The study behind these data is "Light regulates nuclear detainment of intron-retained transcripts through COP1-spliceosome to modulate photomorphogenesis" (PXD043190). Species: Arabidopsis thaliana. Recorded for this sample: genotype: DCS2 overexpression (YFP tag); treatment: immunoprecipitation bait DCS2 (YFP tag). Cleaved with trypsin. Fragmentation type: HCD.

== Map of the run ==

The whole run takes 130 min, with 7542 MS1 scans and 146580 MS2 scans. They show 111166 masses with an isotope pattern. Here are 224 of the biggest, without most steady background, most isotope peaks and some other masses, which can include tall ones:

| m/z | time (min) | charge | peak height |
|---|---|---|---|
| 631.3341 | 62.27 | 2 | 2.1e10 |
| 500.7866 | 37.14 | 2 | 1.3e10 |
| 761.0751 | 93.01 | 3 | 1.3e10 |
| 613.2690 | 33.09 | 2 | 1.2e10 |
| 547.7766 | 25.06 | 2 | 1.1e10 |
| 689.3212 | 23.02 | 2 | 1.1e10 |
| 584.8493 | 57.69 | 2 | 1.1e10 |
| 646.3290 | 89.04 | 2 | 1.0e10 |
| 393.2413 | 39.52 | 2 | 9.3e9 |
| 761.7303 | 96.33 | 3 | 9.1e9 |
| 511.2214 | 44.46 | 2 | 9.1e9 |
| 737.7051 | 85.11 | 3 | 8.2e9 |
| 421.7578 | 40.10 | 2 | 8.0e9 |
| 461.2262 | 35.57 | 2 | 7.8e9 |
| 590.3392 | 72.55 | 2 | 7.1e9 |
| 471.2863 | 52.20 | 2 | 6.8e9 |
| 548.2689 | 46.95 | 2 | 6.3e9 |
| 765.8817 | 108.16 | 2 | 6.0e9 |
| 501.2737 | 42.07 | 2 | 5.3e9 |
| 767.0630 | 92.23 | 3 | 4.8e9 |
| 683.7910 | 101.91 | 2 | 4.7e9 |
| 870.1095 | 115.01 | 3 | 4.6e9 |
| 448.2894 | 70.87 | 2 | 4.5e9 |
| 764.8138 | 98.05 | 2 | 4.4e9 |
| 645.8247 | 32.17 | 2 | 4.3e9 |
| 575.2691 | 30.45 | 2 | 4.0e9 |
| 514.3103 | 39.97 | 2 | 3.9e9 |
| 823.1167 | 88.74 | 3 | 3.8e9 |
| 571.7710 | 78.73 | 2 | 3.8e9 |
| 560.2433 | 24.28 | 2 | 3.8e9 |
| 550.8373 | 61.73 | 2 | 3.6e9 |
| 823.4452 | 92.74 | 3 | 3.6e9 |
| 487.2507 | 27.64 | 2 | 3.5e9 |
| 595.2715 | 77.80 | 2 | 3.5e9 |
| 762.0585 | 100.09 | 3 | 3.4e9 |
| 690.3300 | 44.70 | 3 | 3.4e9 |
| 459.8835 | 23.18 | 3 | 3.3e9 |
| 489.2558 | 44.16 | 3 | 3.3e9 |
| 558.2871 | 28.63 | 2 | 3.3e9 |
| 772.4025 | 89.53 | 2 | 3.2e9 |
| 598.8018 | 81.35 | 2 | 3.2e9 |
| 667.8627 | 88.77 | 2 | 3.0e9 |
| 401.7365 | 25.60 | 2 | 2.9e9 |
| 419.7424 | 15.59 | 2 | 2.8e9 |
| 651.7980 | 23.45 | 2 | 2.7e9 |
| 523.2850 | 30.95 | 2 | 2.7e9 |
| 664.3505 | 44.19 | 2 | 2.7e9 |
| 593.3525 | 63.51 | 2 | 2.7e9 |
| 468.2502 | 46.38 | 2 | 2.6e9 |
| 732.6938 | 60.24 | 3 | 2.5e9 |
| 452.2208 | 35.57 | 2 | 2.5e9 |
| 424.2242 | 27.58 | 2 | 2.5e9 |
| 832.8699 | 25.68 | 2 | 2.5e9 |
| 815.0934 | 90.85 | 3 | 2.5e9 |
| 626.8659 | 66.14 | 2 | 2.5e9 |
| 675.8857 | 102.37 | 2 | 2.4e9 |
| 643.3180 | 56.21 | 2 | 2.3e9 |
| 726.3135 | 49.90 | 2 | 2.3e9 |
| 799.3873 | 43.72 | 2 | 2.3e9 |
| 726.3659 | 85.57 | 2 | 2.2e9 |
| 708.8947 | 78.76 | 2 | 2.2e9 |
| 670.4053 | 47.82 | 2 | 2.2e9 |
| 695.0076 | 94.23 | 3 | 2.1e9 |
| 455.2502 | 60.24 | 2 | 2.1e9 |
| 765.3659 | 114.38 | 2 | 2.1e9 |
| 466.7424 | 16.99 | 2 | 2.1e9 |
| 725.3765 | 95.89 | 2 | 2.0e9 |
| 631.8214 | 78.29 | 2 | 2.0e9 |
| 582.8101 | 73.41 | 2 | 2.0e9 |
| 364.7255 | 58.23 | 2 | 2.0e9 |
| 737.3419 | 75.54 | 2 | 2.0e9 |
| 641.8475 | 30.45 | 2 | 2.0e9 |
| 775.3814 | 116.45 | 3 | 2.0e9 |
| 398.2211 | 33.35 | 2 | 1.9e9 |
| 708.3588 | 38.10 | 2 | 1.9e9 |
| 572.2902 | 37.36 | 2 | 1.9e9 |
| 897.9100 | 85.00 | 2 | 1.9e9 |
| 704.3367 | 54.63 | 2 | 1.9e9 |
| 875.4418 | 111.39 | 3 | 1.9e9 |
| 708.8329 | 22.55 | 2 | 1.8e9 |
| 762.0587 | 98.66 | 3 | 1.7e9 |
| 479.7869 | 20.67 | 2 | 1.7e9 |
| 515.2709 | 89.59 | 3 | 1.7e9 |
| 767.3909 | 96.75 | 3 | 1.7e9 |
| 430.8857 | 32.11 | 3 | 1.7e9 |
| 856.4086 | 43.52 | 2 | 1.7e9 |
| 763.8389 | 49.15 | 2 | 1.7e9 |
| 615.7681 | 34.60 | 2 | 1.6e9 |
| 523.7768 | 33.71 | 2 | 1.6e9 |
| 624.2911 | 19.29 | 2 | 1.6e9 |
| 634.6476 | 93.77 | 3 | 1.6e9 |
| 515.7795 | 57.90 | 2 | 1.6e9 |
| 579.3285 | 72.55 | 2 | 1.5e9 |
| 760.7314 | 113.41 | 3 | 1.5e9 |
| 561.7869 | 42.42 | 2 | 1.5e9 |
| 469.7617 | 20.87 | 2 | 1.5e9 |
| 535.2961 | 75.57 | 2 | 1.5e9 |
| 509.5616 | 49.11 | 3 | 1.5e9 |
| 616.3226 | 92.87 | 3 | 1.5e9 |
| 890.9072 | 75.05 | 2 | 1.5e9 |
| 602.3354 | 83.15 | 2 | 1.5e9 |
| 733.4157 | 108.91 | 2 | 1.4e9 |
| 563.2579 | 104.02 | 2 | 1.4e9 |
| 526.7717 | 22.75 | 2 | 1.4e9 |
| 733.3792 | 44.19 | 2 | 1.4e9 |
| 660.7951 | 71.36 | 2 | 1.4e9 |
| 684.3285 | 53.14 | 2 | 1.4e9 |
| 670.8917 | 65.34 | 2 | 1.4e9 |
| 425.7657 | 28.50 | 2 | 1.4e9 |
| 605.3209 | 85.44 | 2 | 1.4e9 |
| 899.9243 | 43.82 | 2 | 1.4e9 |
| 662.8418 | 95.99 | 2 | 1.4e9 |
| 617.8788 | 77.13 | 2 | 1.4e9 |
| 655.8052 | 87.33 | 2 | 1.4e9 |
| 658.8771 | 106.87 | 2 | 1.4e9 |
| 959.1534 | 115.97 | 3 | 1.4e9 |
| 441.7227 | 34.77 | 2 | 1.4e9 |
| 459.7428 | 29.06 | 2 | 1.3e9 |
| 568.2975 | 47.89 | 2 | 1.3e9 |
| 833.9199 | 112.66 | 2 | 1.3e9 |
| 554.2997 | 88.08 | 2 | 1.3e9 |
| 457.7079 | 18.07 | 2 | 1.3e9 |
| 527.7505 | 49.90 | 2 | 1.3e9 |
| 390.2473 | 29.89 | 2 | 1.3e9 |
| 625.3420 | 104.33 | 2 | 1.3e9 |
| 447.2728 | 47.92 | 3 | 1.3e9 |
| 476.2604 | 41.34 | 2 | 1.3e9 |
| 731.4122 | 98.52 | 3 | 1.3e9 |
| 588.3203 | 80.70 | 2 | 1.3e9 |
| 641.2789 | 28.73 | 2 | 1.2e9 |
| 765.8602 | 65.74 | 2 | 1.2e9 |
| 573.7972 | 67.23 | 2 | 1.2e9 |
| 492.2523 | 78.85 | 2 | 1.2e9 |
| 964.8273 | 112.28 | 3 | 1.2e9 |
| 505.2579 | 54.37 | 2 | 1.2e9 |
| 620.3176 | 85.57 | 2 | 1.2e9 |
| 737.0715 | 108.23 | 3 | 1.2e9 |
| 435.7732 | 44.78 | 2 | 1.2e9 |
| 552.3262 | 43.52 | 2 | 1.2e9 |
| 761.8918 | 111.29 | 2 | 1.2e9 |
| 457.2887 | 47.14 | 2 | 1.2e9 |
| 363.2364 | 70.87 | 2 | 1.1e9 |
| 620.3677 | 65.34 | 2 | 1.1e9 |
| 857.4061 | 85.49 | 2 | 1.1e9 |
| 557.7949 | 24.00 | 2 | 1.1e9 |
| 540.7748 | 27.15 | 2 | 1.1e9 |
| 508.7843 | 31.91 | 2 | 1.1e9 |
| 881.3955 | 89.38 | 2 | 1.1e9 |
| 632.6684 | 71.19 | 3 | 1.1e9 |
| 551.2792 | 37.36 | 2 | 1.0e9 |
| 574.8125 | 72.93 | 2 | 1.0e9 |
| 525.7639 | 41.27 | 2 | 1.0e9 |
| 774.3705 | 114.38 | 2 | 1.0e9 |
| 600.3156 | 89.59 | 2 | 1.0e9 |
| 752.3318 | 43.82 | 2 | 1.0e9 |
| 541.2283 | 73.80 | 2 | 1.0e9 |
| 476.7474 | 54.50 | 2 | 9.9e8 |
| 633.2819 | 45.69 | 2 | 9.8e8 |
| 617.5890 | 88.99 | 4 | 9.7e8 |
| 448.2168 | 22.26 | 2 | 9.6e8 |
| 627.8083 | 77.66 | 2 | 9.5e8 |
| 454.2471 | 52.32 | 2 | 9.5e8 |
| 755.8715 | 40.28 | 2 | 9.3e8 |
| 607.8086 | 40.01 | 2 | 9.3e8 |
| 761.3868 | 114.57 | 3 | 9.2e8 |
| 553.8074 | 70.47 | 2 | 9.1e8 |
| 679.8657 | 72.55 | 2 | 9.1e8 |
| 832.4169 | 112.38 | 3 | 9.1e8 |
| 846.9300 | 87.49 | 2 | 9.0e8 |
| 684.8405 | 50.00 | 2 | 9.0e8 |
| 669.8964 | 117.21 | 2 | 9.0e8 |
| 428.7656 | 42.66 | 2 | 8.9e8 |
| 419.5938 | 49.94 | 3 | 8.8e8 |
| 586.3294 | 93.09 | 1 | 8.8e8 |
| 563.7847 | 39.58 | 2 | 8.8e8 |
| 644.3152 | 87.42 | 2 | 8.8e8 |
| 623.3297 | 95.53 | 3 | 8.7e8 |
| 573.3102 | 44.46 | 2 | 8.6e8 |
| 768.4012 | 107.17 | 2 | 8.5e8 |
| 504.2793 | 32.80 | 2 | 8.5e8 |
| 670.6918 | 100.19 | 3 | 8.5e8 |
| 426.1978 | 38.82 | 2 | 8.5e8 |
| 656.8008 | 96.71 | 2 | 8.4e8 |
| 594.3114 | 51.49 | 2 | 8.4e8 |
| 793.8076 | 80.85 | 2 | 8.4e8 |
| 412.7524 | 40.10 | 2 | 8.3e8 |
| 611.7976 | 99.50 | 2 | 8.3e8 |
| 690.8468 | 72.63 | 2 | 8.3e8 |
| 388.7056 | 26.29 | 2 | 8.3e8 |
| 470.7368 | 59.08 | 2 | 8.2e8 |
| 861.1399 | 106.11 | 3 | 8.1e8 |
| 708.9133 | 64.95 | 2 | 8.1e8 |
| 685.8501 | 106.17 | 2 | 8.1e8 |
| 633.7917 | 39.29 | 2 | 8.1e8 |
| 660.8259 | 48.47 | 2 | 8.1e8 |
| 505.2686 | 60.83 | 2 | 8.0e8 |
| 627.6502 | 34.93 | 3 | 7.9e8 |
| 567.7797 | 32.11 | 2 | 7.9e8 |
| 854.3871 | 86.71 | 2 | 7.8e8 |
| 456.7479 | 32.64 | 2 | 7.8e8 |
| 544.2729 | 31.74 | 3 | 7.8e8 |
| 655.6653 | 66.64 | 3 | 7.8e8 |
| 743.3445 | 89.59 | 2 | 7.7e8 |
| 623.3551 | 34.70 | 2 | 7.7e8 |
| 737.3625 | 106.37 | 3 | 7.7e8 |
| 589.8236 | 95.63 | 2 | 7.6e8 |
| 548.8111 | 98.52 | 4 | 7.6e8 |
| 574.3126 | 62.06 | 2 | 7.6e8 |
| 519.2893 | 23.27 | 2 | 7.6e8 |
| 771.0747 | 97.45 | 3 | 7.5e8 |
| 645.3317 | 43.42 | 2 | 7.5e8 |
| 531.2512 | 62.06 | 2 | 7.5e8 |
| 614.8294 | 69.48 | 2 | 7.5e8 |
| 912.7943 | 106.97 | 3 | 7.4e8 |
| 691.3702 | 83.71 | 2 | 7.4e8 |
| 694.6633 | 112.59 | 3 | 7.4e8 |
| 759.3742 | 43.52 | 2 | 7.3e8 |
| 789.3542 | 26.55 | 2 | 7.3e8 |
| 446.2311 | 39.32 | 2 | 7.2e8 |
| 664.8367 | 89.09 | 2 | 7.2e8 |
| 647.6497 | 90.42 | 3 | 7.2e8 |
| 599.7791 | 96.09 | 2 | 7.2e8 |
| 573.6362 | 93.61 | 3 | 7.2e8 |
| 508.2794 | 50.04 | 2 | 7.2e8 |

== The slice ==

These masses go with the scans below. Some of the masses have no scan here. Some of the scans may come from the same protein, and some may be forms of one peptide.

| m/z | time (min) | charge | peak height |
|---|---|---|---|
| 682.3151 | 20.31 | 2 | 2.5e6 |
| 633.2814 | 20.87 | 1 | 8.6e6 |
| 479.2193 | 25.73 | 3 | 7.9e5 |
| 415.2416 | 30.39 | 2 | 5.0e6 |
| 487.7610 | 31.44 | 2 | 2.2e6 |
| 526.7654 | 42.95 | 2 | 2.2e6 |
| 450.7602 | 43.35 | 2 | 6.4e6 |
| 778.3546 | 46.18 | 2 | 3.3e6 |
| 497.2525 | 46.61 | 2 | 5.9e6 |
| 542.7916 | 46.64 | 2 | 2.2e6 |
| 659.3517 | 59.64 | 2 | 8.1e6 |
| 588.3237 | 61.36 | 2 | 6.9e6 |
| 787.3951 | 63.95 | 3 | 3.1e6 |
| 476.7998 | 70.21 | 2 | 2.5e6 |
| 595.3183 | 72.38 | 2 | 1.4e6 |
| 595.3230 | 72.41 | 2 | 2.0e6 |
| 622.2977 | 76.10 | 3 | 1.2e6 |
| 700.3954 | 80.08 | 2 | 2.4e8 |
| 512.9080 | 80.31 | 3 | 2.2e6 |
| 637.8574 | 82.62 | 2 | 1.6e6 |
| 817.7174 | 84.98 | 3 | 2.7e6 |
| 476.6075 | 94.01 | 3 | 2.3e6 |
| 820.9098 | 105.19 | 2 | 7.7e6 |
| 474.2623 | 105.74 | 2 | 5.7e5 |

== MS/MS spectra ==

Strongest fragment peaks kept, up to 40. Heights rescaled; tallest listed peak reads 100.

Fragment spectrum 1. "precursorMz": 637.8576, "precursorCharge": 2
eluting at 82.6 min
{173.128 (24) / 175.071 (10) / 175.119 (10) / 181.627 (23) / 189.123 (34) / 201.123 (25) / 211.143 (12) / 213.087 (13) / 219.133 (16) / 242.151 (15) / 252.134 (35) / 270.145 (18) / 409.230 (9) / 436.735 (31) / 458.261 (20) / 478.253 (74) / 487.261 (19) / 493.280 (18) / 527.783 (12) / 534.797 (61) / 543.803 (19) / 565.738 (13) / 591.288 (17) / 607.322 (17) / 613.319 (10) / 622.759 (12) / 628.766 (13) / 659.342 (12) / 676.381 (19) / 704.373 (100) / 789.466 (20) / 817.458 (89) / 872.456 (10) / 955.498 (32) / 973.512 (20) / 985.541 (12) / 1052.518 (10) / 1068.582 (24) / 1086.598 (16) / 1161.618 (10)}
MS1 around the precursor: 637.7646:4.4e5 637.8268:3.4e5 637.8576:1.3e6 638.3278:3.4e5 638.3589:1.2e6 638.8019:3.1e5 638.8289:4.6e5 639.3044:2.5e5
Fragment assignments:
ion	m/z
y2 +VA	189.123
y5 +PAT	458.261
y11	1161.618
b2 +IP	211.143
b6	704.373
b7 +L	817.458
b7++	409.230
b9 +PA	985.541
b9++	493.280
b10 +T	1086.598
b10++	543.803
b10-H2O	1068.582
b10-H2O++	534.797
a6	676.381
a7	789.466
internal TV-CO	173.128
internal TV	201.123
internal PD	213.087
internal IQ	242.151
internal PAT-H2O	252.134
internal PAT	270.145
internal PDIQH	591.288
Shortlist: {"IPDIQHLPATVA": "99%"}
Source protein: Signal recognition particle subunit SRP72 (At1g67680, Q9FXD4)

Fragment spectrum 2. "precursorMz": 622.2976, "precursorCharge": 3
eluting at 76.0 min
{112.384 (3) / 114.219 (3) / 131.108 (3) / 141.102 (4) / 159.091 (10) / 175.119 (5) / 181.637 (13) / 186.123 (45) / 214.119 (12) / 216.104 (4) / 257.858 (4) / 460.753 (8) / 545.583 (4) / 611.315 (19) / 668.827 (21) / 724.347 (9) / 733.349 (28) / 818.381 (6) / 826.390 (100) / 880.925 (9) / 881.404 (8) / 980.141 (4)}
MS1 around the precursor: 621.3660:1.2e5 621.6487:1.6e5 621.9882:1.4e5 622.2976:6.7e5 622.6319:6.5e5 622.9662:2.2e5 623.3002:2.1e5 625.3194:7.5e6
Fragment assignments:
ion	m/z
y1 +R	175.119
y7++	460.753
y10++ +SVD	611.315
y11++ +D	668.827
y12++ +E	733.349
y13++ +W	826.390
b2 +NV	214.119
y12-H2O++	724.347
a2	186.123
imm. W	159.091
Shortlist: {"NVWEDSVDRYPELSR": "90%"}
Source protein: 3-ketoacyl-CoA synthase 19 (KCS19, Q9LZ72)

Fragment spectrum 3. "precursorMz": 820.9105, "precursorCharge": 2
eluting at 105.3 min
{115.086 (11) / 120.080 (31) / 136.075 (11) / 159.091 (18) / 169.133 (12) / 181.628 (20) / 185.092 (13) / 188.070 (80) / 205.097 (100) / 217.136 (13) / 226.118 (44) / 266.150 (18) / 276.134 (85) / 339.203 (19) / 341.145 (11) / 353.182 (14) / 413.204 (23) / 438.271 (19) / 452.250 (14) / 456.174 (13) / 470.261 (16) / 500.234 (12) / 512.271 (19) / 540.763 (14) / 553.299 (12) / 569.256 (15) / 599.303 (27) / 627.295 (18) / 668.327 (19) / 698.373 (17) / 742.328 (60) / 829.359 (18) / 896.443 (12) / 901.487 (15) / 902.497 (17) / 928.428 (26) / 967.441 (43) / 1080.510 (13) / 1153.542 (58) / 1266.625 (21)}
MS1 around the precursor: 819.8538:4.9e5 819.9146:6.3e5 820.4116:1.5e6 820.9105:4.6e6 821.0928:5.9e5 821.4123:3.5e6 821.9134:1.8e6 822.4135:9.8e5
Fragment assignments:
ion	m/z
y1 +W	205.097
y2 +A	276.134
b5	470.261
b6 +E	599.303
b7 +V	698.373
b9 +DD	928.428
b11 +PQ	1153.542
b12 +L	1266.625
b3-H2O	266.150
b4-H2O	353.182
b5-H2O	452.250
internal SP	185.092
internal PQ	226.118
internal PQL	339.203
internal DPQ	341.145
internal PSVE	413.204
internal PQLV	438.271
internal DDPQ	456.174
internal PSVEV	512.271
internal PSVEVD	627.295
imm. W	159.091
Shortlist: {"VSPSVEVDDPQLVAW": "99%"}
Source protein: Selenoprotein O (AXX17_At5g12450, A0A178U9F5)

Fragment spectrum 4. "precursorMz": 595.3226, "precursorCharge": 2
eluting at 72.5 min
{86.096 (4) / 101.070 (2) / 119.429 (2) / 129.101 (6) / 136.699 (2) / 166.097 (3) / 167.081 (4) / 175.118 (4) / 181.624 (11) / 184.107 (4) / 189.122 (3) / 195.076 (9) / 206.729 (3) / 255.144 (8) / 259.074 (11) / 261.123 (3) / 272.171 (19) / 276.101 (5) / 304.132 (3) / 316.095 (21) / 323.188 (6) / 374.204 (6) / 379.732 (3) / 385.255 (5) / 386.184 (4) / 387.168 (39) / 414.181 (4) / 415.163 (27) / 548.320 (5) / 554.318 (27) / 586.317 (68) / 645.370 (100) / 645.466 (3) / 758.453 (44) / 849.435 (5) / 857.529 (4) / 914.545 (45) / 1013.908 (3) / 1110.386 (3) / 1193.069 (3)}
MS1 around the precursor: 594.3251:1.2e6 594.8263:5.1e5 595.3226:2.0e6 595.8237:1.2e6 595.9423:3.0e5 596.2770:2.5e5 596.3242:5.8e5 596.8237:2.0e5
Fragment assignments:
ion	m/z
y1 +R	175.118
y2 +P	272.171
y3 +I	385.255
y4 +Y	548.320
y5 +P	645.370
y5++	323.188
y6 +L	758.453
y6++	379.732
y7 +V	857.529
y8 +G	914.545
b2 +QM[Oxidation]	276.101
y2-NH3	255.144
b2-NH3	259.074
b3-NH3	316.095
b4-H2O	414.181
b4-NH3	415.163
a1	101.070
p-H2O++	586.317
internal PY	261.123
internal M[Oxidation]GV	304.132
internal LPY	374.204
imm. L/I	86.096
Shortlist: {"QM[Oxidation]GVLPYIPR": "99%"}
Source protein: Exocyst complex component SEC3A (SEC3A, Q9SX85) (or a close relative)

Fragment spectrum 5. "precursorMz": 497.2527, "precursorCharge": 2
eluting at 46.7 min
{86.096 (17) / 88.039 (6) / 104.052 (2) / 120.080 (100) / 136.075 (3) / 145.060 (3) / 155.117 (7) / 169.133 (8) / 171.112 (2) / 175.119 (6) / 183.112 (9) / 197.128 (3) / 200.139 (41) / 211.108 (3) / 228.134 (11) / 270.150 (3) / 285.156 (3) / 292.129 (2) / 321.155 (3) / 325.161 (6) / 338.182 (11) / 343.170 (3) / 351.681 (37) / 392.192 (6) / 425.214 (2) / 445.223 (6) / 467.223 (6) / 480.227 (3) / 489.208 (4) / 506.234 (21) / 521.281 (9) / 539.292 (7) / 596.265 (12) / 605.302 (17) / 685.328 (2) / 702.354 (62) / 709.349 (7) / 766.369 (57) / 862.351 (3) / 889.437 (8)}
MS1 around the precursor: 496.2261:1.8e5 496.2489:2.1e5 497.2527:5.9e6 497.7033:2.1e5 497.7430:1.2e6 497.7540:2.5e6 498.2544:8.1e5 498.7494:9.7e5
Fragment assignments:
ion	m/z
y1 +R	175.119
y2 +Y	338.182
y3 +E	467.223
y4 +E	596.265
y5 +L	709.349
y6 +G	766.369
b2 +NL	228.134
b3 +G	285.156
y2-NH3	321.155
b2-NH3	211.108
a2	200.139
imm. L/I	86.096
imm. Y	136.075
Shortlist: {"NLGLEEYR": "99%"}
Source protein: 3-ketoacyl-CoA synthase 19 (KCS19, Q9LZ72)

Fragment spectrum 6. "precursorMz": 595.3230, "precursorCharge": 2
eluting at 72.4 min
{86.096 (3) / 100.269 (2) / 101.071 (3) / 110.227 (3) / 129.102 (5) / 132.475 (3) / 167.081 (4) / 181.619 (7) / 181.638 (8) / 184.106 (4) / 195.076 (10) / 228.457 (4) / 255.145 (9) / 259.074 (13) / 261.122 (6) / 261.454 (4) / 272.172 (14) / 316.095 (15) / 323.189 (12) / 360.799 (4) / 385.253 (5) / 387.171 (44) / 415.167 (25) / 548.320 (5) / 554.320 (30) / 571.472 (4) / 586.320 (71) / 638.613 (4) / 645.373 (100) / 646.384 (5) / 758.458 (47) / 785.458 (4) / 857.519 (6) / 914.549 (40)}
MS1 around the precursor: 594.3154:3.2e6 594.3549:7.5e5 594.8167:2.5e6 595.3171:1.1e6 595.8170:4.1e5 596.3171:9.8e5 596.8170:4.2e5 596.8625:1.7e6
The same precursor as scan 4 and at about the same time. Recurring here: that scan's y2, y3, y4, y5, y5++, y6, y7 and y8.
Fragment assignments:
ion	m/z
y2 +PR	272.172
y3 +I	385.253
y4 +Y	548.320
y5 +P	645.373
y5++	323.189
y6 +L	758.458
y7 +V	857.519
y8 +G	914.549
y2-NH3	255.145
b2-NH3	259.074
b3-NH3	316.095
b4-NH3	415.167
a1	101.071
p-H2O++	586.320
internal PY	261.122
imm. L/I	86.096
Shortlist: {"QM[Oxidation]GVLPYIPR": "99%"}
Source protein: Exocyst complex component SEC3A (SEC3A, Q9SX85) (or a close relative)

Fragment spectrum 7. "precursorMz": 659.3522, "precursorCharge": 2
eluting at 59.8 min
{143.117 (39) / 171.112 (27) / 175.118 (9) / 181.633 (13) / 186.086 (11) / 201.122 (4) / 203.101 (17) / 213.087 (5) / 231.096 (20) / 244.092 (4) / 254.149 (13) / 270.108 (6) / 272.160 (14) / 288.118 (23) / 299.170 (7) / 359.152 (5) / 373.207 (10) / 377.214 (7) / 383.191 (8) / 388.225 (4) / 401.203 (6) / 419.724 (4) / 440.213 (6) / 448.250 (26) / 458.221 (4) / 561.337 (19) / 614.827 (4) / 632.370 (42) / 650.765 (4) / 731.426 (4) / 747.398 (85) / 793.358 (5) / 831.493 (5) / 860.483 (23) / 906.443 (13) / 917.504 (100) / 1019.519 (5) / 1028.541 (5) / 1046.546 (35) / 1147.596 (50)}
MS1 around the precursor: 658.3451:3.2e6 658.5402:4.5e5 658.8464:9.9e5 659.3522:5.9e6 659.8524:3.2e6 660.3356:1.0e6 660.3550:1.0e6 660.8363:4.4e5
Fragment assignments:
ion	m/z
y1 +R	175.118
y3 +TT	377.214
y4 +A	448.250
y5 +I	561.337
y6 +A	632.370
y7 +D	747.398
y8 +I	860.483
y9 +G	917.504
y10 +E	1046.546
y11 +T	1147.596
b2 +AV	171.112
b3 +T	272.160
b4 +E	401.203
b5 +G	458.221
y10-H2O	1028.541
y12-H2O++	614.827
b3-H2O	254.149
b4-H2O	383.191
b5-H2O	440.213
a2	143.117
a4	373.207
internal VT	201.122
internal TT	203.101
internal TE-H2O	213.087
internal TE	231.096
internal TEG-H2O	270.108
internal TEG	288.118
Shortlist: {"AVTEGIDAIATTR": "99%"}
Source protein: 2-isopropylmalate synthase 1, chloroplastic (IPMS1, Q9LPR4) (or a close relative)

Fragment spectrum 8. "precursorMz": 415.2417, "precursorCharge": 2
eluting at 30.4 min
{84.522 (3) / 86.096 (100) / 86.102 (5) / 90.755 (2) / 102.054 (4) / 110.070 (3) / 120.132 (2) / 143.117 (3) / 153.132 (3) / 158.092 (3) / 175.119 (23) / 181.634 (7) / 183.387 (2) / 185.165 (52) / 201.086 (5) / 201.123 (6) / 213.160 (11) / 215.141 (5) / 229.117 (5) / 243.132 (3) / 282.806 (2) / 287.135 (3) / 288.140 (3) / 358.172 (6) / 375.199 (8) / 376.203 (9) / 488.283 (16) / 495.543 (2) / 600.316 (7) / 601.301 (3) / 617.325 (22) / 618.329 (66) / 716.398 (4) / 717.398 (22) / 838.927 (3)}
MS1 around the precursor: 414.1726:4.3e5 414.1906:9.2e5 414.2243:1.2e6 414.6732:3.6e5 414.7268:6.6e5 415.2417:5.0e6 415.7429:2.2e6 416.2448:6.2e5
Fragment assignments:
ion	m/z
y1 +R	175.119
y3 +AE	375.199
y4 +I	488.283
y5 +E	617.325
y6 +V	716.398
b2 +IV	213.160
y1-NH3	158.092
y2-NH3	287.135
y3-NH3	358.172
a2	185.165
internal AE	201.086
internal VE-CO	201.123
internal EI-CO	215.141
internal VE	229.117
internal EI	243.132
imm. L/I	86.096
imm. E	102.054
Shortlist: {"IVEIAER": "95%"}
Source protein: Selenoprotein O (AXX17_At5g12450, A0A178U9F5) (or a close relative)

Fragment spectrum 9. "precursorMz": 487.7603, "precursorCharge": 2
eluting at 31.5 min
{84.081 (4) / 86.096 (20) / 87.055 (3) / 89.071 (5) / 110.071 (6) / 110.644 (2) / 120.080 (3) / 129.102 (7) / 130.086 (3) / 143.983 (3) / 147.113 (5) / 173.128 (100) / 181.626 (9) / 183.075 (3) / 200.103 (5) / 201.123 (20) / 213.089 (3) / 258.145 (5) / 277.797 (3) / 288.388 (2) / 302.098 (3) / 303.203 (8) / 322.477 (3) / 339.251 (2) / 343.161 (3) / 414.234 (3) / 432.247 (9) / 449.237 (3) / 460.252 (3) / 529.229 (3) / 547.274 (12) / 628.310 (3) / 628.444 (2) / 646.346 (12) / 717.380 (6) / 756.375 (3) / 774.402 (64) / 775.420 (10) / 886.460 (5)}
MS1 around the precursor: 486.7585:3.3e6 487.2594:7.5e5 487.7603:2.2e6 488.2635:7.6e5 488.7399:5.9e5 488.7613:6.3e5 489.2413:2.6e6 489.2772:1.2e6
Fragment assignments:
ion	m/z
y1 +K	147.113
y3 +GV	303.203
y4 +E	432.247
y5 +D	547.274
y6 +V	646.346
y7 +A	717.380
y8 +G	774.402
b2 +SL	201.123
b3 +G	258.145
y1-H2O	129.102
y1-NH3	130.086
y4-H2O	414.234
a2	173.128
internal DEG	302.098
internal GAVD	343.161
imm. K-NH3	84.081
imm. L/I	86.096
Shortlist: {"SLGAVDEGVK": "99%"}
Source protein: Selenoprotein O (AXX17_At5g12450, A0A178U9F5)

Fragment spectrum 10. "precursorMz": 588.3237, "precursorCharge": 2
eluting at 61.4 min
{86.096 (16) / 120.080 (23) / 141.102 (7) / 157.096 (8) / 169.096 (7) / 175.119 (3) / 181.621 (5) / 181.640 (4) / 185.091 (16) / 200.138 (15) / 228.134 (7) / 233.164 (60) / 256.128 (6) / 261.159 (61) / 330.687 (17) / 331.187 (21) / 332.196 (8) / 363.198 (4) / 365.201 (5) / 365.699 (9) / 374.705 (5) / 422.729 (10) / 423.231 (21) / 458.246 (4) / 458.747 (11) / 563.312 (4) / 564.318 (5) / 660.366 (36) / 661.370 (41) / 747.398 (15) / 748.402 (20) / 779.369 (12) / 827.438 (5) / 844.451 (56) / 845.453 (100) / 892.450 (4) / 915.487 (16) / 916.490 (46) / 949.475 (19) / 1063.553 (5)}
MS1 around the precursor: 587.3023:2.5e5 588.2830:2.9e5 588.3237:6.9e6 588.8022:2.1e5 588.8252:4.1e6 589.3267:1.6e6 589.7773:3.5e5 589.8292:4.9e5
Fragment assignments:
ion	m/z
y1 +R	175.119
y3 +TS	363.198
y5 +SL	563.312
y6 +P	660.366
y6++	330.687
y7 +S	747.398
y8 +P	844.451
y8++	422.729
y9 +A	915.487
y9++	458.246
b2 +LF	261.159
b3 +A	332.196
y7-H2O++	365.201
a2	233.164
internal AP-CO	141.102
internal PS-CO	157.096
internal AP	169.096
internal PS	185.091
internal APS	256.128
imm. L/I	86.096
imm. F	120.080
Shortlist: {"LFAPSPSLTSR": "99%"}
Source protein: 3-ketoacyl-CoA synthase 19 (KCS19, Q9LZ72)

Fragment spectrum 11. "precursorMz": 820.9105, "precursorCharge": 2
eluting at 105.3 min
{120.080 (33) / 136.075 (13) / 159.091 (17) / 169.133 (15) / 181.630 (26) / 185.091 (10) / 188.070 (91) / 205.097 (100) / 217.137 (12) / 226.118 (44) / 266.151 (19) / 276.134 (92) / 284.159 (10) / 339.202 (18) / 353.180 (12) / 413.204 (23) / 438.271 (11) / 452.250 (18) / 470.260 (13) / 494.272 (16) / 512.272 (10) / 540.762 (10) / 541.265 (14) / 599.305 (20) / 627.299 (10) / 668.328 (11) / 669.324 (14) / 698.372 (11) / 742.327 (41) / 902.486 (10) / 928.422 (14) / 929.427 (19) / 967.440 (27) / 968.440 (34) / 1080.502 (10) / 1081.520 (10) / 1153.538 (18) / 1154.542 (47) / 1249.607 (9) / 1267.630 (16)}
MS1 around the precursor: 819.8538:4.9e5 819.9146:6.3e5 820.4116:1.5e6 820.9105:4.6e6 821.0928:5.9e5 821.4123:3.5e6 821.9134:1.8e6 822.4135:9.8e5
The same precursor as scan 3 and at about the same time. Recurring here: that scan's b5, b6, b7, b9, b11, y1 and y2.
Fragment assignments:
ion	m/z
y1 +W	205.097
y2 +A	276.134
b3 +VSP	284.159
b5 +SV	470.260
b6 +E	599.305
b7 +V	698.372
b9 +DD	928.422
b11 +PQ	1153.538
y10-NH3	1154.542
b3-H2O	266.151
b4-H2O	353.180
b5-H2O	452.250
b12-NH3	1249.607
internal SP	185.091
internal PQ	226.118
internal PQL	339.202
internal PSVE	413.204
internal PQLV	438.271
internal PSVEV	512.272
internal PSVEVD	627.299
imm. W	159.091
Shortlist: {"VSPSVEVDDPQLVAW": "99%"}
Source protein: Selenoprotein O (AXX17_At5g12450, A0A178U9F5)

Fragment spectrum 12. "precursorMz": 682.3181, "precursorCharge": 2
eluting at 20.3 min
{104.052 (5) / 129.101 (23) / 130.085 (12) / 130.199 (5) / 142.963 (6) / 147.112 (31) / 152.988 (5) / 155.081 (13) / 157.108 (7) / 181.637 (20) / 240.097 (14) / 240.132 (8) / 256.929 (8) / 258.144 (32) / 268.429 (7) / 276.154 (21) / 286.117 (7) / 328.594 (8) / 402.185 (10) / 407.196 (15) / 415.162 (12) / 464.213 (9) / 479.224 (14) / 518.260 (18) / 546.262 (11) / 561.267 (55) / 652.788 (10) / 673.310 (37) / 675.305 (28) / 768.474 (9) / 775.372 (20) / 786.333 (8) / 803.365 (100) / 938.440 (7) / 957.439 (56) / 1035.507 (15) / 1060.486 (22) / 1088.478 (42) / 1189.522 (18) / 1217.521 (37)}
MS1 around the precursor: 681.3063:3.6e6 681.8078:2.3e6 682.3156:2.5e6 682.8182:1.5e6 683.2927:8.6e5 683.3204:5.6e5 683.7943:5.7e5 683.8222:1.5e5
Fragment assignments:
ion	m/z
y1 +K	147.112
y2 +E	276.154
y3 +M	407.196
y4 +G	464.213
y5 +P	561.267
b4	546.262
b5 +E	675.305
b6 +Q	803.365
b6++	402.185
b8 +PG	957.439
b8++	479.224
b9 +M	1088.478
b10 +E	1217.521
y1-H2O	129.101
y1-NH3	130.085
y2-H2O	258.144
y10-H2O	1189.522
b6-NH3	786.333
a6	775.372
a9	1060.486
p-H2O++	673.310
internal PG	155.081
internal PGME	415.162
imm. M	104.052
Shortlist: {"RPYEEQPGMEK": "99%"}
Source protein: Selenoprotein O (AXX17_At5g12450, A0A178U9F5)

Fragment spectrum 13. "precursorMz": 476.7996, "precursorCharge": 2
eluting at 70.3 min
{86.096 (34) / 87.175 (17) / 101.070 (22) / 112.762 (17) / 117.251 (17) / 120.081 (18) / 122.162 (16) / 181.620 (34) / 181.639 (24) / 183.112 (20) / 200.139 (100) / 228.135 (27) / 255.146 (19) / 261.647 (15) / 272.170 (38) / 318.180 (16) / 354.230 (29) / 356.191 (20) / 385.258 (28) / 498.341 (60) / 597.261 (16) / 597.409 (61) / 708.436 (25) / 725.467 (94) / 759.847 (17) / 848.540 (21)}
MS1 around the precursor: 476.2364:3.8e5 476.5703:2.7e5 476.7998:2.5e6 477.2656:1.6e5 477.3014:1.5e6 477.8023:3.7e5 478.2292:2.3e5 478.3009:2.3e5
Fragment assignments:
ion	m/z
y2 +PR	272.170
y3 +L	385.258
y4 +L	498.341
y5 +V	597.409
y6 +Q	725.467
b2 +NL	228.135
b3 +Q	356.191
y2-NH3	255.146
y6-NH3	708.436
a2	200.139
imm. L/I	86.096
imm. Q	101.070
Shortlist: {"NLQVLLPR": "99%"}
Source protein: 3-ketoacyl-CoA synthase 19 (KCS19, Q9LZ72)

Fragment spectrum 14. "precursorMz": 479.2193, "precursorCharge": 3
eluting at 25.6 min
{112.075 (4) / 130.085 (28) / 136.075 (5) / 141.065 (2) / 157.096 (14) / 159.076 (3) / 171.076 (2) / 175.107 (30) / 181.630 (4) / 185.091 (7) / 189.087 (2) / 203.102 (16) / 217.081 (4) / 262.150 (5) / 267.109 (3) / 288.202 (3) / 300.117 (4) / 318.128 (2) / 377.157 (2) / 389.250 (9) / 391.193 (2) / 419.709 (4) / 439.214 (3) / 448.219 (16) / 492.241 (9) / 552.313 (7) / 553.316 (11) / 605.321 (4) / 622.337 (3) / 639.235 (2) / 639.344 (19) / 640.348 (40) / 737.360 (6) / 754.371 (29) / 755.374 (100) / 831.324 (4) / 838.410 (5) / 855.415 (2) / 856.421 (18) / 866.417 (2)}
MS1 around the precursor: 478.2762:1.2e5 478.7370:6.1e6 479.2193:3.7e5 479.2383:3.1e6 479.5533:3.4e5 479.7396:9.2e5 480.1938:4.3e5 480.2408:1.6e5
Fragment assignments:
ion	m/z
y2 +SR	262.150
y3 +E	391.193
y4 +T	492.241
y5 +L	605.321
b2 +EH	267.109
b7	831.324
b3-H2O	377.157
imm. Y	136.075
Shortlist: {"EHQSYGELTESR": "90%"}
Source protein: Dynamin-related protein 3A (DRP3A, Q8S944)
Apparently also in the isolation window: TTDSYTLR, charge 2, m/z 478.74; its peaks: b2 203.102, y2 288.202, b3 318.128, y3 389.250, y4 552.313, y5 639.344, y6 754.371, y7 855.415

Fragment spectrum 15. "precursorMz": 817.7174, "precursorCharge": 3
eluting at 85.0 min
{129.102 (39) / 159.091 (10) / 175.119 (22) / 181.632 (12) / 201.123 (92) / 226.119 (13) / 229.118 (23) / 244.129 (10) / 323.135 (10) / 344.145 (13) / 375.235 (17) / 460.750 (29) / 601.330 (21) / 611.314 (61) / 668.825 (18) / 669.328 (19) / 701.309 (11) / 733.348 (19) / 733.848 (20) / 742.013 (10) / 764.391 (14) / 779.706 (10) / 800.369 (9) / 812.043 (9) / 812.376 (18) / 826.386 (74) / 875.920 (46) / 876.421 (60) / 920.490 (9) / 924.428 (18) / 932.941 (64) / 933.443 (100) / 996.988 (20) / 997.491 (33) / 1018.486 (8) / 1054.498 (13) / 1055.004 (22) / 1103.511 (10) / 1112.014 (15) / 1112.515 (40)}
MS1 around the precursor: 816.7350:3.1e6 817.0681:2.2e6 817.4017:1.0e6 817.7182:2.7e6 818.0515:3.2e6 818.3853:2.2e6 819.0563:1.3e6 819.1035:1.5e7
Against scan 2, this peptide measures about 586.26 Da heavier. Shared peaks include that scan's y1, y7++, y10++, y11++, y12++ and y13++. Shifted by that mass: that scan's b2 to 800.369 (b7 here).
Fragment assignments:
ion	m/z
y1 +R	175.119
y3 +LS	375.235
y5 +PE	601.330
y6 +Y	764.391
y7 +R	920.490
y7++	460.750
y10++ +SVD	611.314
y11++ +D	668.825
y12++ +E	733.348
y13++ +W	826.386
y14++ +V	875.920
y15++ +N	932.941
y16++ +K	996.988
y17++ +D	1054.498
y18++ +D	1112.014
b2 +DL	229.118
b3 +D	344.145
b6 +DKN	701.309
b7 +V	800.369
y4-NH3++	244.129
y8-NH3	1018.486
y15-NH3++	924.428
y18-NH3++	1103.511
a2	201.123
p-NH3+++	812.043
imm. W	159.091
y11++ isotope	669.328
y12++ isotope	733.848
p-NH3+++ isotope	812.376
y14++ isotope	876.421
y15++ isotope	933.443
y16++ isotope	997.491
y17++ isotope	1055.004
Shortlist: {"DLDDKNVWEDSVDRYPELSR": "99%"}
Source protein: 3-ketoacyl-CoA synthase 19 (KCS19, Q9LZ72)

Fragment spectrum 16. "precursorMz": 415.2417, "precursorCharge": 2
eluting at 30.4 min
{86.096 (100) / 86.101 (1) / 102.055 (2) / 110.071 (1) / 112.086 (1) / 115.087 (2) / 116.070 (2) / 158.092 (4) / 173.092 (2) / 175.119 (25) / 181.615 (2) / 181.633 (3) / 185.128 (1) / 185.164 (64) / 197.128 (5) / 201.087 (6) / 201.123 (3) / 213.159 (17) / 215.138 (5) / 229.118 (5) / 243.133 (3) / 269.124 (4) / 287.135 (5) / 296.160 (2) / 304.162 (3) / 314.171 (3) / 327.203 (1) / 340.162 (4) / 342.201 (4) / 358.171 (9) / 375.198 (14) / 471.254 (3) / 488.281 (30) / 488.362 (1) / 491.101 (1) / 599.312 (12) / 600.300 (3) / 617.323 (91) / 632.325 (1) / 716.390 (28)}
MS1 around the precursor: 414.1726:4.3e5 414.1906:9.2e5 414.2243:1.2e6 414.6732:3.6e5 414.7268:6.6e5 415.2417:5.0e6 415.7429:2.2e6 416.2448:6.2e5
The same precursor as scan 8 and at about the same time. Shared peaks include that scan's b2, y1, y3, y4, y5 and y6.
Fragment assignments:
ion	m/z
y1 +R	175.119
y2 +E	304.162
y3 +A	375.198
y4 +I	488.281
y5 +E	617.323
y6 +V	716.390
b2 +IV	213.159
b3 +E	342.201
y1-NH3	158.092
y2-NH3	287.135
y3-NH3	358.171
y4-NH3	471.254
y5-H2O	599.312
y5-NH3	600.300
a2	185.164
internal AE-CO	173.092
internal IA	185.128
internal AE	201.087
internal VE-CO	201.123
internal EI-CO	215.138
internal VE	229.118
internal EI	243.133
internal EIA-H2O	296.160
internal EIA	314.171
imm. L/I	86.096
imm. E	102.055
imm. R-NH3	112.086
Shortlist: {"IVEIAER": "95%"}
Source protein: Selenoprotein O (AXX17_At5g12450, A0A178U9F5) (or a close relative)

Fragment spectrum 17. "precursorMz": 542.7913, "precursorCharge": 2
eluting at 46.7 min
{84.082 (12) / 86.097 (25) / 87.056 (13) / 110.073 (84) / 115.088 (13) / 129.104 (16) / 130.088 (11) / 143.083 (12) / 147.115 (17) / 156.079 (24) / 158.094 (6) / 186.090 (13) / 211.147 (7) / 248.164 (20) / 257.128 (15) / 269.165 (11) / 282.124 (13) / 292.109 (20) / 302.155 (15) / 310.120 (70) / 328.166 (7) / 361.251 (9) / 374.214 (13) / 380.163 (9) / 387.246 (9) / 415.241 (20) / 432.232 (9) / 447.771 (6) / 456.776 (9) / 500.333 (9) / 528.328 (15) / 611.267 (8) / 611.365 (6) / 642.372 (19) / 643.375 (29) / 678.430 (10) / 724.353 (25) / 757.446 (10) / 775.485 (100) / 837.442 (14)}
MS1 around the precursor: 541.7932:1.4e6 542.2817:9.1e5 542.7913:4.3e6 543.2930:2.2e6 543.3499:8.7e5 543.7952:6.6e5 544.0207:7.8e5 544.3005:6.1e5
Fragment assignments:
ion	m/z
y1 +K	147.115
y2 +T	248.164
y3 +L	361.251
y6 +GFL	678.430
y7 +P	775.485
y8++ +H	456.776
b3 +DGH	310.120
b6 +PGF	611.267
b7 +L	724.353
b8 +L	837.442
y1-H2O	129.104
y1-NH3	130.088
y8-H2O++	447.771
b3-H2O	292.109
a3	282.124
internal PGF	302.155
internal PGFL	415.241
internal PGFLL	528.328
imm. K-NH3	84.082
imm. L/I	86.097
imm. H	110.073
Shortlist: {"DGHPGFLLTK": "99%"}
Source protein: 3-ketoacyl-CoA synthase 19 (KCS19, Q9LZ72)

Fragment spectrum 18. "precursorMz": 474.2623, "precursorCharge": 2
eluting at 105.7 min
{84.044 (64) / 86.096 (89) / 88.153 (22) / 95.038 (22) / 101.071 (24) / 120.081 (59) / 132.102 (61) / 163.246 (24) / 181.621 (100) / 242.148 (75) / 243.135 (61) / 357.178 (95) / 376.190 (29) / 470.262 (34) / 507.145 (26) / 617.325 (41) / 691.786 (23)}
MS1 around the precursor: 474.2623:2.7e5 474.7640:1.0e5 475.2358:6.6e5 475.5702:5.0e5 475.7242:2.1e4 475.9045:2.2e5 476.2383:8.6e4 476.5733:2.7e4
Fragment assignments:
ion	m/z
y1 +L	132.102
b2 +LQ	242.148
b3 +D	357.178
b4 +I	470.262
b5 +F	617.325
y2-NH3	243.135
imm. Q-NH3	84.044
imm. L/I	86.096
imm. Q	101.071
imm. F	120.081
Shortlist: {"LQDIFAQL": "99%"}
Source protein: Dynamin-related protein 3A (DRP3A, Q8S944) (or a close relative)

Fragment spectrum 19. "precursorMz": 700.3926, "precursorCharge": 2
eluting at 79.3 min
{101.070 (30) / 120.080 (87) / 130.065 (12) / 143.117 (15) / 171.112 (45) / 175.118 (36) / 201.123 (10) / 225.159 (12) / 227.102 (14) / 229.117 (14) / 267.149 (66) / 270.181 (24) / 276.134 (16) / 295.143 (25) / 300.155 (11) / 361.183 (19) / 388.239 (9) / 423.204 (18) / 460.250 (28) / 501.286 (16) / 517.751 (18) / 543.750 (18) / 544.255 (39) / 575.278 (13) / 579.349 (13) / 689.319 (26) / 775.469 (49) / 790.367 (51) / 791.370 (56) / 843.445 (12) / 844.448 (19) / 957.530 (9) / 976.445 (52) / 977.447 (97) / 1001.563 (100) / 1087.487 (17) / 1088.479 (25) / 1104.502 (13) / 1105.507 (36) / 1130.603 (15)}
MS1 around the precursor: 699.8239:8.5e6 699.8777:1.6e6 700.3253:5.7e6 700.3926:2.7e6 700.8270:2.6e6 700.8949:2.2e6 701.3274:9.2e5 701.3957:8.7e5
Fragment assignments:
ion	m/z
y5	579.349
y7 +PV	775.469
y7++	388.239
y9 +PE	1001.563
y9++	501.286
y10 +E	1130.603
b2 +VA	171.112
b3 +V	270.181
a2	143.117
internal AVE	300.155
imm. F	120.080
Shortlist: {"VAVEPEPVFVSVK": "80%"}
Source protein: Homoserine kinase (AT9943_LOCUS6936, A0A7G2E8Y2), if the peptide is right

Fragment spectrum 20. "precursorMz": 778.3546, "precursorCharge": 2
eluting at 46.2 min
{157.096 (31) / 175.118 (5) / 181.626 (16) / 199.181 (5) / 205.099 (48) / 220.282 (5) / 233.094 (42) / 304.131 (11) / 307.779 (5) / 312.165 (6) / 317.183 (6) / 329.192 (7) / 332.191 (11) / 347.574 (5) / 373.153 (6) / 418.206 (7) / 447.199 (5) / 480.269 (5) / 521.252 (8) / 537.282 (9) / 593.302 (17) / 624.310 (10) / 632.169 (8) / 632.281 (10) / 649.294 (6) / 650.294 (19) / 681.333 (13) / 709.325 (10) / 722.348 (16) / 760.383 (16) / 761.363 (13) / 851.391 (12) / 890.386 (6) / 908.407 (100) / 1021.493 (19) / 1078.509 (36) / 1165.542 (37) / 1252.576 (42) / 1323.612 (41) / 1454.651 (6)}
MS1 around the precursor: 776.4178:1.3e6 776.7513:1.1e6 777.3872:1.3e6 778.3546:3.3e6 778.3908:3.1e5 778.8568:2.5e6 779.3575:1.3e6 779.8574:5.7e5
Fragment assignments:
ion	m/z
y1 +R	175.118
y3 +GP	329.192
y5 +TY	593.302
y6 +E	722.348
y7 +E	851.391
y8 +G	908.407
y9 +I	1021.493
y10 +G	1078.509
y11 +S	1165.542
y12 +S	1252.576
y13 +A	1323.612
y14 +M	1454.651
b2 +TM	233.094
b3 +A	304.131
y3-NH3	312.165
y8-H2O	890.386
b4-H2O	373.153
a2	205.099
Shortlist: {"TMASSGIGEETYGPR": "99%"}
Source protein: 3-ketoacyl-CoA synthase 19 (KCS19, Q9LZ72)

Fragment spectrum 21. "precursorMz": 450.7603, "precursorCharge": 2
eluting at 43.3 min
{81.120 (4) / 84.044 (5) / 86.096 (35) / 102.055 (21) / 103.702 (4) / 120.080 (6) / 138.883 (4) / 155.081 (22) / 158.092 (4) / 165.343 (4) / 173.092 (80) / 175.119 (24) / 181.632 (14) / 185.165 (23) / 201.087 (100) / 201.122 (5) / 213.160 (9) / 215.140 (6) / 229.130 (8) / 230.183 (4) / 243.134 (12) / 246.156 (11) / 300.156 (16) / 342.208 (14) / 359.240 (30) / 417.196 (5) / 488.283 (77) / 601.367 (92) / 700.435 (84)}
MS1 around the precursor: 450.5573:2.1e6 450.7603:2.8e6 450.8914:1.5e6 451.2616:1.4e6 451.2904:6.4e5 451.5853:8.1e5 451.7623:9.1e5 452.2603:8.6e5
Fragment assignments:
ion	m/z
y1 +R	175.119
y2 +A	246.156
y3 +I	359.240
y4 +E	488.283
y5 +I	601.367
y6 +V	700.435
b2 +AE	201.087
b3 +V	300.156
y1-NH3	158.092
y2-NH3	229.130
a2	173.092
internal VI-CO	185.165
internal VI	213.160
internal IE-CO	215.140
internal IE	243.134
imm. E-H2O	84.044
imm. L/I	86.096
imm. E	102.055
Shortlist: {"AEVIEIAR": "99%"}
Source protein: 2-isopropylmalate synthase 1, chloroplastic (IPMS1, Q9LPR4)

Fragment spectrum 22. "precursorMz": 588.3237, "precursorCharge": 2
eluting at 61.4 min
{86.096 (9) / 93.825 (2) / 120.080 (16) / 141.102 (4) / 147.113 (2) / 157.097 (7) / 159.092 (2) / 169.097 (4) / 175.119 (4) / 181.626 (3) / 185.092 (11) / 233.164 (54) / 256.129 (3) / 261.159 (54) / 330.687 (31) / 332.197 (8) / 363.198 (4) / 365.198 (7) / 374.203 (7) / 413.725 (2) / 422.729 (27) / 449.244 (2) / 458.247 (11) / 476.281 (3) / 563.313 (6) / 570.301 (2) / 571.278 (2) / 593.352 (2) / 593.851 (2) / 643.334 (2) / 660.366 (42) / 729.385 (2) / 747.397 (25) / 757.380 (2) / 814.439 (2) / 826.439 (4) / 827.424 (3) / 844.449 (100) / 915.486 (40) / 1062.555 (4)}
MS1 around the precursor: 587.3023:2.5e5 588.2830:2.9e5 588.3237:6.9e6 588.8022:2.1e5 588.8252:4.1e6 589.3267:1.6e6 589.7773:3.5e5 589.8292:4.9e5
The same precursor as scan 10 and at about the same time. Shared peaks include that scan's y5, y6, y6++, y7, y8, y8++, y9 and y9++.
Fragment assignments:
ion	m/z
y1 +R	175.119
y3 +TS	363.198
y4 +L	476.281
y5 +S	563.313
y6 +P	660.366
y6++	330.687
y7 +S	747.397
y7++	374.203
y8 +P	844.449
y8++	422.729
y9 +A	915.486
y9++	458.247
y10 +F	1062.555
b2 +LF	261.159
b3 +A	332.197
y6-NH3	643.334
y7-H2O	729.385
y7-H2O++	365.198
y8-H2O	826.439
y8-NH3	827.424
y8-H2O++	413.725
y9-H2O++	449.244
a2	233.164
internal AP-CO	141.102
internal PS-CO	157.097
internal AP	169.097
internal PS	185.092
internal APS	256.129
imm. L/I	86.096
imm. F	120.080
Shortlist: {"LFAPSPSLTSR": "99%"}
Source protein: 3-ketoacyl-CoA synthase 19 (KCS19, Q9LZ72)

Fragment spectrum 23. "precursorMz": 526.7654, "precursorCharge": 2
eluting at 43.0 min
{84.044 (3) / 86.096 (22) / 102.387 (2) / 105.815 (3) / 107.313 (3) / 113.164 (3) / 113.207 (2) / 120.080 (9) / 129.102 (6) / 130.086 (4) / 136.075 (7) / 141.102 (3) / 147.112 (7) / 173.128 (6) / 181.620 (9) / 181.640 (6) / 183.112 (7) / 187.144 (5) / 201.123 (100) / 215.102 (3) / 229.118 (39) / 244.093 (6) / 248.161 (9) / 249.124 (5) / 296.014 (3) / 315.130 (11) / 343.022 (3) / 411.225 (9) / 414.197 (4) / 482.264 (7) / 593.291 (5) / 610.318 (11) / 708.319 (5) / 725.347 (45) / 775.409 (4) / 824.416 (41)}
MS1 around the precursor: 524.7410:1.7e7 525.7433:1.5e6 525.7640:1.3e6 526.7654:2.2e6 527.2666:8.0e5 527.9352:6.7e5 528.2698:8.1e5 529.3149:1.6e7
Fragment assignments:
ion	m/z
y1 +K	147.112
y2 +T	248.161
y3 +Y	411.225
y4 +A	482.264
y5 +Q	610.318
y6 +D	725.347
y7 +V	824.416
b2 +DL	229.118
y1-H2O	129.102
y1-NH3	130.086
y5-NH3	593.291
y6-NH3	708.319
a2	201.123
internal VD	215.102
internal DQ	244.093
internal DQA	315.130
internal VDQA	414.197
imm. Q-NH3	84.044
imm. L/I	86.096
imm. Y	136.075
Shortlist: {"DLVDQAYTK": "99%"}
Source protein: Exocyst complex component SEC3A (SEC3A, Q9SX85)

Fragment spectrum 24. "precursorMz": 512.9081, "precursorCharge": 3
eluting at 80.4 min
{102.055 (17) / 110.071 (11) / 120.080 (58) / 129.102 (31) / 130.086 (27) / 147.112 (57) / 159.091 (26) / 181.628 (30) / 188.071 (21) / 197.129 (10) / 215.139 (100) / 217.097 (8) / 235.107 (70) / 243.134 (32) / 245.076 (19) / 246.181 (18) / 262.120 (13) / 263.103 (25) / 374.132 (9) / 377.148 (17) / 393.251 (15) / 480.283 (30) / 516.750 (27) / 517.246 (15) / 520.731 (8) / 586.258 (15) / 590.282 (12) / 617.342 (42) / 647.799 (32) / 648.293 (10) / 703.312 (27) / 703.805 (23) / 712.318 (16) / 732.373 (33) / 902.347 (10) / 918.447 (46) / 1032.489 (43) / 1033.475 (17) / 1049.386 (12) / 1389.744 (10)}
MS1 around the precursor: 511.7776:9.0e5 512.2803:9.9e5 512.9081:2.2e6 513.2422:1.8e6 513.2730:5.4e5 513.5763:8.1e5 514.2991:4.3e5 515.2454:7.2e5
Fragment assignments:
ion	m/z
y1 +K	147.112
y2 +V	246.181
y3 +F	393.251
y3++	197.129
y4 +S	480.283
y5 +H	617.342
y6 +D	732.373
y7 +W	918.447
y8 +N	1032.489
y8++	516.750
y9++ +F	590.282
y10++ +D	647.799
y11++ +E	712.318
b2 +LE	243.134
y1-H2O	129.102
y1-NH3	130.086
y11-H2O++	703.312
y11-NH3++	703.805
a2	215.139
internal SF-H2O	217.097
internal SF	235.107
internal ED	245.076
internal FN	262.120
internal DF	263.103
internal DFN	377.148
imm. E	102.055
imm. H	110.071
imm. F	120.080
imm. W	159.091
Shortlist: {"LEDFNWDHSFVK": "99%"}
Source protein: Selenoprotein O (AXX17_At5g12450, A0A178U9F5)

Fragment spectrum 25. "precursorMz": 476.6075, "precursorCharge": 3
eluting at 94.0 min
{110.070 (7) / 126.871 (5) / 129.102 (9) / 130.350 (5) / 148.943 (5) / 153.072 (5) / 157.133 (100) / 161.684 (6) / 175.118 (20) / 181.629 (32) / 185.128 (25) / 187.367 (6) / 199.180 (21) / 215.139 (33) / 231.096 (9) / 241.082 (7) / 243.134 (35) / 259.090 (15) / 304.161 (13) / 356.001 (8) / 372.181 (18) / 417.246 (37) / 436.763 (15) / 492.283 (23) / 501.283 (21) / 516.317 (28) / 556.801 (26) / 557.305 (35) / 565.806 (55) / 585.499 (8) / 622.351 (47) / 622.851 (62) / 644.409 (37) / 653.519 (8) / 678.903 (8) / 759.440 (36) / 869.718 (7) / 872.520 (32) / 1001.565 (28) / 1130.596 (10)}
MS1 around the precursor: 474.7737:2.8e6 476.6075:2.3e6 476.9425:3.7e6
Fragment assignments:
ion	m/z
y1 +R	175.118
y2 +E	304.161
y3 +I	417.246
y4 +V	516.317
y5 +K	644.409
y6 +D	759.440
y7 +L	872.520
y7++	436.763
y8 +E	1001.565
y8++	501.283
y9 +E	1130.596
y9++	565.806
y10++ +I	622.351
y11++ +L	678.903
b2 +AL	185.128
y8-H2O++	492.283
y9-H2O++	556.801
a2	157.133
internal IE-CO	215.139
internal EE-CO	231.096
internal EE-H2O	241.082
internal IE	243.134
internal EE	259.090
y9-H2O++ isotope	557.305
y10++ isotope	622.851
Shortlist: {"ALIEELDKVIER": "99%"}
Source protein: Exocyst complex component SEC3A (SEC3A, Q9SX85) (or a close relative)

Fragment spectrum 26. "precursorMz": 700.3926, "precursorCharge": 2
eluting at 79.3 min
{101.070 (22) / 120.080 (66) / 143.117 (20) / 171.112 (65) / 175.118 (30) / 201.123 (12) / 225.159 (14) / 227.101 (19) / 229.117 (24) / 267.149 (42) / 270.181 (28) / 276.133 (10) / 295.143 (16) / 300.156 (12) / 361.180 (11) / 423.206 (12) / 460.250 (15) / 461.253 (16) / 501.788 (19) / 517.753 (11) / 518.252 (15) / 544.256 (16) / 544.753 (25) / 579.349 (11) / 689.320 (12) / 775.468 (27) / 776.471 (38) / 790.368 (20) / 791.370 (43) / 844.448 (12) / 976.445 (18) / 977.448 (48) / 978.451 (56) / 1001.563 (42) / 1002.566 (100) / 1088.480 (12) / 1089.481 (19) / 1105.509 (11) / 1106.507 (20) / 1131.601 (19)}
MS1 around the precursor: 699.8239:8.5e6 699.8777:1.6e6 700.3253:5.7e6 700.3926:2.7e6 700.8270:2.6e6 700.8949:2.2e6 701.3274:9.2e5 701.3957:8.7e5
Fragment assignments:
ion	m/z
y5	579.349
y7 +PV	775.468
y9 +PE	1001.563
b2 +VA	171.112
b3 +V	270.181
a2	143.117
internal AVE	300.156
imm. F	120.080
Shortlist: {"VAVEPEPVFVSVK": "75%"}
Source protein: Homoserine kinase (AT9943_LOCUS6936, A0A7G2E8Y2), if the peptide is right

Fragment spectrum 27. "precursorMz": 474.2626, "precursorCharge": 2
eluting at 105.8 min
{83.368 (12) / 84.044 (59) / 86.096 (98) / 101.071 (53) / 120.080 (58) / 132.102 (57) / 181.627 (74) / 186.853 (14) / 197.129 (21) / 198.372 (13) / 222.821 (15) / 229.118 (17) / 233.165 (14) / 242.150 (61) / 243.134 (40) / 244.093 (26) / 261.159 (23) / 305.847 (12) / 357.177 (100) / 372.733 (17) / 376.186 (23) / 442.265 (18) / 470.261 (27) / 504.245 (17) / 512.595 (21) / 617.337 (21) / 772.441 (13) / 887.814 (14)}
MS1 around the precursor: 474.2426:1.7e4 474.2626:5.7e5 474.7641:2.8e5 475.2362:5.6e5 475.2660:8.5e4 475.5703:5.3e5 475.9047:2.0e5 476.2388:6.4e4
The same precursor as scan 18 and at about the same time. The peaks in common include scan 18's b2, b3, b4 and y1.
Fragment assignments:
ion	m/z
y1 +L	132.102
b2 +LQ	242.150
b3 +D	357.177
b4 +I	470.261
y2-NH3	243.134
a4	442.265
internal DI	229.118
internal IF-CO	233.165
internal QD	244.093
internal IF	261.159
internal DIF	376.186
internal QDIF	504.245
imm. Q-NH3	84.044
imm. L/I	86.096
imm. Q	101.071
imm. F	120.080
Shortlist: {"LQDIFAQL": "99%"}
Source protein: Dynamin-related protein 3A (DRP3A, Q8S944) (or a close relative)

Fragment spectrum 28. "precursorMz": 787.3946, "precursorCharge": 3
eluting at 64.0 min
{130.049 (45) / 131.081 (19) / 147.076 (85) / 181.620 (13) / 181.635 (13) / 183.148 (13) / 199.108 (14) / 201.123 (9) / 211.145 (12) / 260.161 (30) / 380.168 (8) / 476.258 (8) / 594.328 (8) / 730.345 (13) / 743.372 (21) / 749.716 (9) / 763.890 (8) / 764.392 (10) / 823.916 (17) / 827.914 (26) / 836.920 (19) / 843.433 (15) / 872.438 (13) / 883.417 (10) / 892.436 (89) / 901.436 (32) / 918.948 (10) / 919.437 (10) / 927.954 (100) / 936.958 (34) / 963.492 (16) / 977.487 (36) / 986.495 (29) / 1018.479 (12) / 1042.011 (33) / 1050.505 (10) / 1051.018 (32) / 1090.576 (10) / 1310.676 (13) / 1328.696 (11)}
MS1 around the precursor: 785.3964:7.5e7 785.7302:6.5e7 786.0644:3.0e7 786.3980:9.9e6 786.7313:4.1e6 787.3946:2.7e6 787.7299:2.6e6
Fragment assignments:
ion	m/z
y1 +Q	147.076
y2 +I	260.161
b10	1090.576
b12 +TH	1328.696
b15++ +SEQ	836.920
b16++ +E	901.436
b17++ +A	936.958
b18++ +V	986.495
b19++ +E	1051.018
y1-NH3	130.049
b5-H2O	476.258
b12-H2O	1310.676
b14-H2O++	763.890
b15-H2O++	827.914
b16-H2O++	892.436
b17-H2O++	927.954
b18-H2O++	977.487
b19-H2O++	1042.011
a2	199.108
b14-H2O++ isotope	764.392
Shortlist: {"EPPAVLRPTETHSEQEAVEIQ": "90%"}
Source protein: Dynamin-related protein 3A (DRP3A, Q8S944)

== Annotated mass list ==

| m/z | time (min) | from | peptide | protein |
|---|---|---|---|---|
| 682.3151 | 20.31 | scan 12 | RPYEEQPGMEK | Selenoprotein O (A0A178U9F5) |
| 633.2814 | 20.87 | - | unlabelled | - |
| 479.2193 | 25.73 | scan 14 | EHQSYGELTESR | DRP3A |
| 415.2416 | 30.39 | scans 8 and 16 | IVEIAER | Selenoprotein O (A0A178U9F5) (or a close relative) |
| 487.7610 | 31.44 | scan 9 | SLGAVDEGVK | Selenoprotein O (A0A178U9F5) |
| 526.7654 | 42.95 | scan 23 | DLVDQAYTK | SEC3A |
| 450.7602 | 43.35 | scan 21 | AEVIEIAR | IPMS1 |
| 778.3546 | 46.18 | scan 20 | TMASSGIGEETYGPR | KCS19 |
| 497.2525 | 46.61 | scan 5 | NLGLEEYR | KCS19 |
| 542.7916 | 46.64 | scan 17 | DGHPGFLLTK | KCS19 |
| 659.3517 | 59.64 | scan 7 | AVTEGIDAIATTR | IPMS1 (or a close relative) |
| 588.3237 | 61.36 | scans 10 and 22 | LFAPSPSLTSR | KCS19 |
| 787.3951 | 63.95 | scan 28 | EPPAVLRPTETHSEQEAVEIQ | DRP3A |
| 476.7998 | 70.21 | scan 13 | NLQVLLPR | KCS19 |
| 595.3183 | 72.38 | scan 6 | QM[Oxidation]GVLPYIPR | SEC3A (or a close relative) |
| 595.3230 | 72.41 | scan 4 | QM[Oxidation]GVLPYIPR | SEC3A (or a close relative) |
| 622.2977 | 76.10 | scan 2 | NVWEDSVDRYPELSR | KCS19 |
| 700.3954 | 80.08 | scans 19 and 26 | VAVEPEPVFVSVK (uncertain) | Homoserine kinase (A0A7G2E8Y2), if the peptide is right |
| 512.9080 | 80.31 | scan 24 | LEDFNWDHSFVK | Selenoprotein O (A0A178U9F5) |
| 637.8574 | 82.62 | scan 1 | IPDIQHLPATVA | Signal recognition particle subunit SRP72 (Q9FXD4) |
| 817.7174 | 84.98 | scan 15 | DLDDKNVWEDSVDRYPELSR | KCS19 |
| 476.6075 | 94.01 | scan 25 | ALIEELDKVIER | SEC3A (or a close relative) |
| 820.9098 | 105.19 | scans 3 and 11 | VSPSVEVDDPQLVAW | Selenoprotein O (A0A178U9F5) |
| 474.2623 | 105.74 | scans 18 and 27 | LQDIFAQL | DRP3A (or a close relative) |

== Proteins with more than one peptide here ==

- Scans 2, 5, 10, 13, 15, 17, 20 and 22: 7 peptides of 3-ketoacyl-CoA synthase 19 (KCS19, Q9LZ72). These scans cover residues 63-70, 75-89, 141-151, 269-278, 291-298 and 422-441 of its 464 residues.
- Scans 3, 8, 9, 11, 12, 16 and 24: 5 peptides of Selenoprotein O (AXX17_At5g12450, A0A178U9F5). These scans cover residues 78-87, 92-103, 126-140, 358-364 and 602-612 of its 633 residues. 1 of the peptides could also come from a close relative.
- Scans 4, 6, 23 and 25: 3 peptides of Exocyst complex component SEC3A (SEC3A, Q9SX85). These scans cover residues 307-318, 671-680 and 698-706 of its 887 residues. 2 of the peptides could also come from a close relative.
- Scans 7 and 21: 2 peptides of 2-isopropylmalate synthase 1, chloroplastic (IPMS1, Q9LPR4). These scans cover residues 208-215 and 551-563 of its 631 residues. 1 of the peptides could also come from a close relative.
- Scans 14, 18, 27 and 28: 3 peptides of Dynamin-related protein 3A (DRP3A, Q8S944). These scans cover residues 44-51, 346-357 and 651-671 of its 808 residues. 1 of the peptides could also come from a close relative.